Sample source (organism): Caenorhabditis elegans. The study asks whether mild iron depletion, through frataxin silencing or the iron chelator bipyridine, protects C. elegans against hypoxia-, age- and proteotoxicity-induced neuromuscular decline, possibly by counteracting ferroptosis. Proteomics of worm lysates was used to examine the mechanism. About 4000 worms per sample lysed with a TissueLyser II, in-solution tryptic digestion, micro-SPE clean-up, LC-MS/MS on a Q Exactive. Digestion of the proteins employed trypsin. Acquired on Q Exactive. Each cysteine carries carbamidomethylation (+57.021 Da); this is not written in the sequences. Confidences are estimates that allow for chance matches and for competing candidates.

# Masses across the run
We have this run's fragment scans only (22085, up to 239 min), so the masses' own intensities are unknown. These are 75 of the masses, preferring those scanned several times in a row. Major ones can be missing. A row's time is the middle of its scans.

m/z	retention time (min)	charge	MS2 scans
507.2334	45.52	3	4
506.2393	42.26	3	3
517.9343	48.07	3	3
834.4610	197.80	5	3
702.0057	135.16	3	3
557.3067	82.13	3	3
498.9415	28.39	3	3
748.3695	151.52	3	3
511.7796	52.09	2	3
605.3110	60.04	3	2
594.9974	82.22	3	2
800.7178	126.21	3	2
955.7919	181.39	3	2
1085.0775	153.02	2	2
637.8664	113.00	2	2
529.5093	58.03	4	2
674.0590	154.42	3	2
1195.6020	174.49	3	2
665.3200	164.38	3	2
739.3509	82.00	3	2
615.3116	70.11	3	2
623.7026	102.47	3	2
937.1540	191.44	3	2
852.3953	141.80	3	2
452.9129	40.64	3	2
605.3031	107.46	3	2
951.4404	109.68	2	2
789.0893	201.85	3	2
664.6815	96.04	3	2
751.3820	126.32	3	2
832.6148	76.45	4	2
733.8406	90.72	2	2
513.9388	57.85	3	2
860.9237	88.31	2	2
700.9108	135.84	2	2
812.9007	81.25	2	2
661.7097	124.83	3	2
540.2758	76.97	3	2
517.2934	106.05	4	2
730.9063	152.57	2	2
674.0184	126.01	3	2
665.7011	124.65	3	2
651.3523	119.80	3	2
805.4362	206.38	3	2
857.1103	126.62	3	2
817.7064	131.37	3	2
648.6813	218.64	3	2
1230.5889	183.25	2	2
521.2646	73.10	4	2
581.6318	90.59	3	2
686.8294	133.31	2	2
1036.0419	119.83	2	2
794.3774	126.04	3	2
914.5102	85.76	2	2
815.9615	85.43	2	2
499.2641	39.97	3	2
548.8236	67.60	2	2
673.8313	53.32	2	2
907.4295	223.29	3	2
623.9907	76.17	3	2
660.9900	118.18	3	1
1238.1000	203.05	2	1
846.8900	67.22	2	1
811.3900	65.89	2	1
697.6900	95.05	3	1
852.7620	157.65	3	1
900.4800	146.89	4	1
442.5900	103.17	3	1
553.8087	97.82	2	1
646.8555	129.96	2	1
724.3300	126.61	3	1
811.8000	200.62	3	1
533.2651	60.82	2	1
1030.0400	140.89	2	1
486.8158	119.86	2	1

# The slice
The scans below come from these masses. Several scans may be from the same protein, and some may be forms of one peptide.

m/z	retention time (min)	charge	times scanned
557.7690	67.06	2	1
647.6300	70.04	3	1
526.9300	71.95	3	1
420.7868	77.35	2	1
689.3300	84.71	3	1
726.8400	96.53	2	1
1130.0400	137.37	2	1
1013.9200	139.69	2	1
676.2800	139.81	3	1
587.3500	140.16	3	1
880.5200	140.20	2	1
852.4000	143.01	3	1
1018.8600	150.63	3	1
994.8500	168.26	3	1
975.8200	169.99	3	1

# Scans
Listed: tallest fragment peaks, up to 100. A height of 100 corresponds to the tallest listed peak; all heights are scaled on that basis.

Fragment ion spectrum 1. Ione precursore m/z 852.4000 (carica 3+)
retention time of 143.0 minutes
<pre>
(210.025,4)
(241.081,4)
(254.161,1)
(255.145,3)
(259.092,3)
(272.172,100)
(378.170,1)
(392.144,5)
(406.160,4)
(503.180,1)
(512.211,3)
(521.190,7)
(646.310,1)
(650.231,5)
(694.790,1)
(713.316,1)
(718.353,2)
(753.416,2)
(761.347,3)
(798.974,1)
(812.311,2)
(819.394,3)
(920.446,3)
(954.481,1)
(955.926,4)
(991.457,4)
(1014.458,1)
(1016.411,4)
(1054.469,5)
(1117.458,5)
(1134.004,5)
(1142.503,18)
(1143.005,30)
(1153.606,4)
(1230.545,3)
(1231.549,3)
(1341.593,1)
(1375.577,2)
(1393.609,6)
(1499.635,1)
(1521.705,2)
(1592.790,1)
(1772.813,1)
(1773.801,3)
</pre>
Shortlist:
1. [Acetyl]-SEFDELKYLTGFGNEHATSDPR 90%
Annotation: 272.172 = y2, 646.310 = y6, 1230.545 = y11, 259.092 = b2, 406.160 = b3, 521.190 = b4, 650.231 = b5, 1054.469 = b8, 1772.813 = b15, 1142.503 = b20(2+), 254.161 = y2-18, 255.145 = y2-17, 241.081 = b2-18, 503.180 = b4-18, 1134.004 = b20-17(2+), 378.170 = a3, 392.144 = EFD internal, 1143.005 = b20(2+) 13C, 1231.549 = y11 13C

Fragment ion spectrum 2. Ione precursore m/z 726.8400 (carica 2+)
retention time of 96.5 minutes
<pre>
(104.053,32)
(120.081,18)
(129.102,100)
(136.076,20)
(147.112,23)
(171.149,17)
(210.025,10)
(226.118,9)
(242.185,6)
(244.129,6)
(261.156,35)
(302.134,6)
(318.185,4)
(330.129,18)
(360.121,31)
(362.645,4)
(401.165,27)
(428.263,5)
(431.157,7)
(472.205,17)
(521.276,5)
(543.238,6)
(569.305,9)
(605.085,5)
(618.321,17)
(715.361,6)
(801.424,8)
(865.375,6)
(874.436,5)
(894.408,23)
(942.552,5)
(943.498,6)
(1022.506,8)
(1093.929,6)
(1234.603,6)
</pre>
Shortlist:
1. [Acetyl]-ADMAKFEEEVNK 99%
Annotation: 147.112 = y1, 261.156 = y2, 618.321 = y5, 894.408 = y7, 1022.506 = y8, 360.121 = b3, 431.157 = b4, 129.102 = y1-18, 244.129 = y2-17, 472.205 = EEVN internal, 104.053 = immonium M, 120.081 = immonium F

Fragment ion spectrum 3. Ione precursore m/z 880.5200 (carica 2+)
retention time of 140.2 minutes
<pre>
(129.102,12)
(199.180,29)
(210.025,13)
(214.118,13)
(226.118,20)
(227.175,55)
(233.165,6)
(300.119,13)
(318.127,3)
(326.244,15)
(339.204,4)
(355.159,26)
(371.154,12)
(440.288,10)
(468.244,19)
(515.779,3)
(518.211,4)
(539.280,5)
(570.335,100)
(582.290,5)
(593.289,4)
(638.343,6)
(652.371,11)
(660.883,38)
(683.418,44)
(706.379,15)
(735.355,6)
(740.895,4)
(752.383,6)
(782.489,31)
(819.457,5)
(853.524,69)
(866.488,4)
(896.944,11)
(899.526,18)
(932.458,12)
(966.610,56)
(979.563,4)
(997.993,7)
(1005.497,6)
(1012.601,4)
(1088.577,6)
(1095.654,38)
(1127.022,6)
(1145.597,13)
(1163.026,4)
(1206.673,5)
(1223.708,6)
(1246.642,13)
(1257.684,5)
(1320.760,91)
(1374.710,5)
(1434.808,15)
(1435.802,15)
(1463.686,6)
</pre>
Shortlist:
1. LLVNPQEIAVIPQGIR 99%
Annotation: 570.335 = y5, 683.418 = y6, 782.489 = y7, 853.524 = y8, 966.610 = y9, 1095.654 = y10, 1223.708 = y11, 1320.760 = y12, 660.883 = y12(2+), 1434.808 = y13, 227.175 = b2, 326.244 = b3, 440.288 = b4, 1206.673 = y11-17, 652.371 = y12-17(2+), 199.180 = a2, 214.118 = VN internal, 226.118 = PQ internal, 339.204 = IPQ internal, 355.159 = PQE internal, 468.244 = PQEI internal, 539.280 = PQEIA internal, 1435.802 = y13 13C

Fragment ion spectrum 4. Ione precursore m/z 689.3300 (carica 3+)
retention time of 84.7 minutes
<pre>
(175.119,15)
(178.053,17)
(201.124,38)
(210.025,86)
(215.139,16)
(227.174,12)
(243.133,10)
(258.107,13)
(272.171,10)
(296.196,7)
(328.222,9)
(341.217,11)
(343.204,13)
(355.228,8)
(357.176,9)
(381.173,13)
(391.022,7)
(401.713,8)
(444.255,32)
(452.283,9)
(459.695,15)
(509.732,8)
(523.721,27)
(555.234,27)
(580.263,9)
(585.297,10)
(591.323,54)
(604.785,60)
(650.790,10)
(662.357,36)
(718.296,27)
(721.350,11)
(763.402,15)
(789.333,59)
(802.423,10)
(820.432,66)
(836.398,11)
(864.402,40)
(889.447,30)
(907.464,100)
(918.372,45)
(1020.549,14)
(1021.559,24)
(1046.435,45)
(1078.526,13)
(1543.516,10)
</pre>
Shortlist:
1. CSHGLYAEQLSGTAFTAPR 99%
Annotation: 175.119 = y1, 272.171 = y2, 343.204 = y3, 444.255 = y4, 591.323 = y5, 662.357 = y6, 763.402 = y7, 820.432 = y8, 907.464 = y9, 1020.549 = y10, 555.234 = b5, 718.296 = b6, 789.333 = b7, 918.372 = b8, 459.695 = b8(2+), 1046.435 = b9, 523.721 = b9(2+), 580.263 = b10(2+), 802.423 = y8-18, 401.713 = y8-18(2+), 889.447 = y9-18, 201.124 = LS internal, 258.107 = EQ internal

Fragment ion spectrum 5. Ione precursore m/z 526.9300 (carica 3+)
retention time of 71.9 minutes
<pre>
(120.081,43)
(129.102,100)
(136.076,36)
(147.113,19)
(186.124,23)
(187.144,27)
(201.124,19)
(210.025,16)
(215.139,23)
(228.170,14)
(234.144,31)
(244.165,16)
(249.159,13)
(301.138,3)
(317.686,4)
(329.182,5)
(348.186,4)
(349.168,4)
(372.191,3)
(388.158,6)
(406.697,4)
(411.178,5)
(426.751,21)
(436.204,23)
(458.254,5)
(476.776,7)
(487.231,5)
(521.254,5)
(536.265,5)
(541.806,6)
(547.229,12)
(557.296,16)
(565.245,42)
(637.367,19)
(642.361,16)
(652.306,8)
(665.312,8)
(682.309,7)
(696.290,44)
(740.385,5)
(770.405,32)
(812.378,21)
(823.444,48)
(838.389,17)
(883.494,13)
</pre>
Shortlist:
1. NVKAELDLMESDSK 99%
Annotation: 147.113 = y1, 234.144 = y2, 349.168 = y3, 436.204 = y4, 565.245 = y5, 696.290 = y6, 770.405 = b7, 883.494 = b8, 129.102 = y1-18, 547.229 = y5-18, 637.367 = b6-18, 186.124 = a2, 521.254 = parent-17(3+), 329.182 = KAE internal

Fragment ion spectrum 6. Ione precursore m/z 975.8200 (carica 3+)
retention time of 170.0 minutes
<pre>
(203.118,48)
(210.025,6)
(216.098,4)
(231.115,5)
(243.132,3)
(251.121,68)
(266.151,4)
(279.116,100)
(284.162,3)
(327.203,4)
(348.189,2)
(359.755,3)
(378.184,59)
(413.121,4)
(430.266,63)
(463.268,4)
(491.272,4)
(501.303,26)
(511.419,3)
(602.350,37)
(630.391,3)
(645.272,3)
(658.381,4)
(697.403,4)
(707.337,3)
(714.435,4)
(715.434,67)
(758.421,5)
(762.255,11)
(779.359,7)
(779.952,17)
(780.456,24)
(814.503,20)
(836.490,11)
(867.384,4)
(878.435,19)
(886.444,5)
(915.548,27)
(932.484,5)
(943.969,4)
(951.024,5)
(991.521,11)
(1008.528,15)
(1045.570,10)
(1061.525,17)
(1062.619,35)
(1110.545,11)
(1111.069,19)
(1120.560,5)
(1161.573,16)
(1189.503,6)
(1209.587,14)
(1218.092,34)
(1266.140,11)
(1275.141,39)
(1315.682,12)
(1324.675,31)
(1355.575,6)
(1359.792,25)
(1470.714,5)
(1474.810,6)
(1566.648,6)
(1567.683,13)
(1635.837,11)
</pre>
Shortlist:
1. FMVINTVSFDHCDPSIFTVLTAPSVK 99%
Annotation: 430.266 = y4, 501.303 = y5, 602.350 = y6, 715.434 = y7, 814.503 = y8, 915.548 = y9, 1062.619 = y10, 1359.792 = y13, 1474.810 = y14, 943.969 = y17(2+), 1110.545 = y20(2+), 1218.092 = y22(2+), 279.116 = b2, 378.184 = b3, 491.272 = b4, 1209.587 = y22-17(2+), 251.121 = a2, 216.098 = NT internal, 231.115 = MV internal, 266.151 = PSV-18 internal, 284.162 = PSV internal, 327.203 = VIN internal, 348.189 = SIF internal, 413.121 = DHC internal

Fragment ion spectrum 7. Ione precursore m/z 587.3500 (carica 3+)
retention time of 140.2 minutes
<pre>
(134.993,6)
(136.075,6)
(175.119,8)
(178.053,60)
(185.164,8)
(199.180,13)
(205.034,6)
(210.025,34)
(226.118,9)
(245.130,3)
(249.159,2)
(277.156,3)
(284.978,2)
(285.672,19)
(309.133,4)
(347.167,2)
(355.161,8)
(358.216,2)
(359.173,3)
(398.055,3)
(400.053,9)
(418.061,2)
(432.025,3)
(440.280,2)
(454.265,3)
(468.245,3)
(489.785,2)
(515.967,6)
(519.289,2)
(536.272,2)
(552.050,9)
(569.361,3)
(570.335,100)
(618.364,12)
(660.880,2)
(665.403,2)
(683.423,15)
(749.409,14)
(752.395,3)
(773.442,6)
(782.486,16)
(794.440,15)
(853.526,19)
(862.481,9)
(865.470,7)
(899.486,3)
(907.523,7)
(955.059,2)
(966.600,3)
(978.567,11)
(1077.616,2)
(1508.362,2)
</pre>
The same neutral mass as scan 3, at another charge and at about the same time. Shared peaks include scan 3's b4, y5, y6, y7, y8, y9 and y12(2+).
Shortlist:
1. LLVNPQEIAVIPQGIR 99%
Annotation: 175.119 = y1, 570.335 = y5, 285.672 = y5(2+), 683.423 = y6, 782.486 = y7, 853.526 = y8, 966.600 = y9, 660.880 = y12(2+), 440.280 = b4, 665.403 = b6, 794.440 = b7, 907.523 = b8, 978.567 = b9, 1077.616 = b10, 277.156 = y5-17(2+), 199.180 = a2, 226.118 = PQ internal, 355.161 = PQE internal, 468.245 = PQEI internal
Further peaks fit a co-eluting peptide: KLDVLSNELMINMLK/3 at m/z 587.66, with 569.361 = b5, 618.364 = y5, 749.409 = y6, 899.486 = b8

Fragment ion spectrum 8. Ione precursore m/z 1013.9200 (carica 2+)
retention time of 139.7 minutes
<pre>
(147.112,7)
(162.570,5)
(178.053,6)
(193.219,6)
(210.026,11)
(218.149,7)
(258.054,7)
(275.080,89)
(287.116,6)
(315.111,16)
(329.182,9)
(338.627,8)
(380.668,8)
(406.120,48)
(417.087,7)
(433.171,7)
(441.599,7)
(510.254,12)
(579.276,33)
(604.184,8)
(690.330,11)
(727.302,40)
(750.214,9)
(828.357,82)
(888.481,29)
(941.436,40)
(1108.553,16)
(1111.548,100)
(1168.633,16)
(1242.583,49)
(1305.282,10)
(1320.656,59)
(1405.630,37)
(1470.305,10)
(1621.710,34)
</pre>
Shortlist:
1. NCMSEYMGLITGCYEAK 99%
Annotation: 147.112 = y1, 218.149 = y2, 510.254 = y4, 727.302 = y6, 828.357 = y7, 941.436 = y8, 1111.548 = y10, 1242.583 = y11, 1621.710 = y14, 275.080 = b2, 406.120 = b3, 329.182 = y3-18, 258.054 = b2-17, 604.184 = b5-18

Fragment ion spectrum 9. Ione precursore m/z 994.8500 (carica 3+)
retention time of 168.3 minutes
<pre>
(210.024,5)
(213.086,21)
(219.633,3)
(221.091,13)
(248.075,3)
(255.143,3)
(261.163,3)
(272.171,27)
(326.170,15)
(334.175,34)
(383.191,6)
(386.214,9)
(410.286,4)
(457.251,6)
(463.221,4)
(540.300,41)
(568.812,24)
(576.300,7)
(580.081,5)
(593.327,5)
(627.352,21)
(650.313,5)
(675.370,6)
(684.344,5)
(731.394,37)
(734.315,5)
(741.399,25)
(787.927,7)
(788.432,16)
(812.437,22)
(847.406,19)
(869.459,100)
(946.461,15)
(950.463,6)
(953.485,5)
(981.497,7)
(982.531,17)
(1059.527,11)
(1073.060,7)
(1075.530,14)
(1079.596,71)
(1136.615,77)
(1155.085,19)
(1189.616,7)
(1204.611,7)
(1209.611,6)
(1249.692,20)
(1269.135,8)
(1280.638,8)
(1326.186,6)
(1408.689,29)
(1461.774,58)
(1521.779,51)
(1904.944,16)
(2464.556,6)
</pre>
Shortlist:
1. GYILEVYGTHFQLPDLGPIGANGLANPR 99%
Annotation: 272.171 = y2, 386.214 = y3, 457.251 = y4, 627.352 = y6, 741.399 = y7, 812.437 = y8, 869.459 = y9, 982.531 = y10, 1079.596 = y11, 540.300 = y11(2+), 1136.615 = y12, 568.812 = y12(2+), 1249.692 = y13, 1461.774 = y15, 731.394 = y15(2+), 787.927 = y16(2+), 1073.060 = y21(2+), 221.091 = b2, 334.175 = b3, 576.300 = b5, 675.370 = b6, 1280.638 = b11, 1408.689 = b12, 1521.779 = b13, 255.143 = y2-17, 213.086 = PD internal, 326.170 = LPD internal, 383.191 = PDLG internal, 593.327 = PDLGPI internal

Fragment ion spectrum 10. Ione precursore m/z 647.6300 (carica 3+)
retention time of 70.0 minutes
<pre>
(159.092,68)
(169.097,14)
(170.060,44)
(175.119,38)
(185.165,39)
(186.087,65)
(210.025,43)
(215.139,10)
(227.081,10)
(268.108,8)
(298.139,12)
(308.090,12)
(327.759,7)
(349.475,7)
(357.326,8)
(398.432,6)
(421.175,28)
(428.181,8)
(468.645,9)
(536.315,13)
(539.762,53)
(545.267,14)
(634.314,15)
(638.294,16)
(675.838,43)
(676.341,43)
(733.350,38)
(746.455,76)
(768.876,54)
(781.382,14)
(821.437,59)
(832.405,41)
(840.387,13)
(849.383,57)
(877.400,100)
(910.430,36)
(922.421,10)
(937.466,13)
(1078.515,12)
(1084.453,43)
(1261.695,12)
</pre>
Shortlist:
1. WGCADNTFRPPYYHR as its M+1 isotope 99%
Annotation: 175.119 = y1, 638.294 = y4, 832.405 = y6, 675.838 = y10(2+), 733.350 = y11(2+), 768.876 = y12(2+), 877.400 = y14(2+), 840.387 = y13-17(2+), 159.092 = immonium W, 676.341 = y10(2+) 13C

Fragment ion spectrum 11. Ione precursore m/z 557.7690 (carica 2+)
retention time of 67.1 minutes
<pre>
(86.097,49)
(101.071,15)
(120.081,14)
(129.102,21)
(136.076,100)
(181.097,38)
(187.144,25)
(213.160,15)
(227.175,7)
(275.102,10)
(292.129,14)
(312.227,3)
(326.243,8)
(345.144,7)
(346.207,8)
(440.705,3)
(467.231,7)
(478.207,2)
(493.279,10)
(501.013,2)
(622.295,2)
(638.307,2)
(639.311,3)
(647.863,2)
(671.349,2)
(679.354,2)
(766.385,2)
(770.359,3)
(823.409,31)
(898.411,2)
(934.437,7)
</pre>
Shortlist:
1. YQGSWFQAK 99%
Annotation: 346.207 = y3, 493.279 = y4, 679.354 = y5, 766.385 = y6, 823.409 = y7, 292.129 = b2, 129.102 = y1-18, 934.437 = y8-17, 467.231 = y8-18(2+), 275.102 = b2-17, 478.207 = GSWF internal, 101.071 = immonium Q, 120.081 = immonium F, 136.076 = immonium Y

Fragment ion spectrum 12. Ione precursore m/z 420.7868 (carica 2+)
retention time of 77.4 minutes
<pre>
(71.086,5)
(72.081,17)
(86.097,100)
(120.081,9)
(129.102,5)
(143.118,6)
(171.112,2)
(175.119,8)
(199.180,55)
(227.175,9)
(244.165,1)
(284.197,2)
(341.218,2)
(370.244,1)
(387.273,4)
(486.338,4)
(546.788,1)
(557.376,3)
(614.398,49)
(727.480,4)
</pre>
Shortlist:
1. LIGAVLVR 99%
Annotation: 175.119 = y1, 387.273 = y3, 486.338 = y4, 557.376 = y5, 614.398 = y6, 727.480 = y7, 227.175 = b2, 284.197 = b3, 370.244 = y3-17, 199.180 = a2, 143.118 = IG-28 internal, 171.112 = IG internal, 341.218 = IGAV internal, 72.081 = immonium V, 86.097 = immonium L/I

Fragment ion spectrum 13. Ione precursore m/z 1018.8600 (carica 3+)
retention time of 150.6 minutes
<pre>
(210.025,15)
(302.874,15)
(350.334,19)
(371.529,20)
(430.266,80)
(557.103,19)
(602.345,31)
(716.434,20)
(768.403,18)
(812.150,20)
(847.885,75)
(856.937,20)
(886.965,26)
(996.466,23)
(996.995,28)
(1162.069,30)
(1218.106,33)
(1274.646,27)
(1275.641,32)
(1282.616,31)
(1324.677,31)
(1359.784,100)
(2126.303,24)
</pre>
Shortlist:
1. KFMVINTVSFDHCDPSIFTVLTAPSVK as its M+1 isotope 60%
2. none of these 40%
Annotation: 430.266 = y4, 602.345 = y6, 1359.784 = y13, 1218.106 = y22(2+), 1274.646 = y23(2+), 847.885 = b14(2+), 996.466 = b17(2+)

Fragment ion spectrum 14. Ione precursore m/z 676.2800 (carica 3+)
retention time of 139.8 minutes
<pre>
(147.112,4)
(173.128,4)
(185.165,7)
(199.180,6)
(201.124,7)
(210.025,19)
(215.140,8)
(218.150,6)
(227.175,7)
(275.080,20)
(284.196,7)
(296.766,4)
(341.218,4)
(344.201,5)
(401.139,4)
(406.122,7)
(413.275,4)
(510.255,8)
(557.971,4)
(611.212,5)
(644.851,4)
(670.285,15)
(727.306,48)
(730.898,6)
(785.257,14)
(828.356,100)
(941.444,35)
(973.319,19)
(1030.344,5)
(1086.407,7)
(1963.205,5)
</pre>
Same neutral mass as scan 8, at another charge and at about the same time. The peaks in common include scan 8's b2, b3, y1, y2, y4, y6, y7 and y8.
Shortlist:
1. NCMSEYMGLITGCYEAK 90%
Annotation: 147.112 = y1, 218.150 = y2, 510.255 = y4, 670.285 = y5, 727.306 = y6, 828.356 = y7, 941.444 = y8, 275.080 = b2, 406.122 = b3, 785.257 = b6, 973.319 = b8, 1086.407 = b9, 201.124 = y2-17, 199.180 = LI-28 internal, 215.140 = IT internal, 227.175 = LI internal, 284.196 = GLI internal

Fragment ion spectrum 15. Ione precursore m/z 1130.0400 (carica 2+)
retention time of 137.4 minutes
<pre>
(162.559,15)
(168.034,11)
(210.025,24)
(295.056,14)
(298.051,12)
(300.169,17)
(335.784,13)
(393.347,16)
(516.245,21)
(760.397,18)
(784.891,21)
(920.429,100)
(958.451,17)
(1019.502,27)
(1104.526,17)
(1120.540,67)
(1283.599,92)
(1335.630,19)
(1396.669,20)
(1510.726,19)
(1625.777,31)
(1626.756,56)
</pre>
Shortlist:
1. EGVTFVDNLYTVCGGGDVISR as its M+1 isotope 80%
2. EGVTFVDN[Deamidated]LYTVCGGGDVISR 5%
Deamidation and a 13C precursor both add about 1 Da.
Annotation (best match): 760.397 = y8, 920.429 = y9, 1019.502 = y10, 1120.540 = y11, 1283.599 = y12, 1396.669 = y13, 1510.726 = y14, 1625.777 = y15, 516.245 = b5-18, 958.451 = b9-17

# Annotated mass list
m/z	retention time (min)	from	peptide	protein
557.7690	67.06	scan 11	YQGSWFQAK	hgo-1
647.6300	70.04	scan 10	WGCADNTFRPPYYHR as its M+1 isotope	hgo-1
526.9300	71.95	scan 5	NVKAELDLMESDSK	pfd-6
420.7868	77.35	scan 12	LIGAVLVR	pfd-6
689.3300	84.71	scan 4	CSHGLYAEQLSGTAFTAPR	hgo-1
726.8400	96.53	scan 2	[Acetyl]-ADMAKFEEEVNK	pfd-6
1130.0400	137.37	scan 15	EGVTFVDNLYTVCGGGDVISR as its M+1 isotope (uncertain)	hgo-1
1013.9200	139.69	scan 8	NCMSEYMGLITGCYEAK	hgo-1
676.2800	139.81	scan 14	NCMSEYMGLITGCYEAK	hgo-1
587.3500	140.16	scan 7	LLVNPQEIAVIPQGIR	hgo-1
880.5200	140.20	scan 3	LLVNPQEIAVIPQGIR	hgo-1
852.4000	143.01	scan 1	[Acetyl]-SEFDELKYLTGFGNEHATSDPR	hgo-1
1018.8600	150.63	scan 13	KFMVINTVSFDHCDPSIFTVLTAPSVK as its M+1 isotope (uncertain)	hgo-1, if the peptide is right
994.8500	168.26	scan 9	GYILEVYGTHFQLPDLGPIGANGLANPR	hgo-1
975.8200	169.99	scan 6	FMVINTVSFDHCDPSIFTVLTAPSVK	hgo-1

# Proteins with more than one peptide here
- Scans 1, 3, 4, 6, 7, 8, 9, 10, 11, 14 and 15: 9 peptides of Homogentisate 1,2-dioxygenase (hgo-1, Q9Y041). These scans cover residues 2-23, 38-56, 111-131, 175-190, 201-228, 250-258, 283-308 and 323-354 of its 437 residues. Scan 13 may belong here too.
- Scans 2, 5 and 12: 3 peptides of Probable prefoldin subunit 6 (pfd-6, P52554). These scans cover residues 2-13, 40-53 and 57-64 of its 126 residues.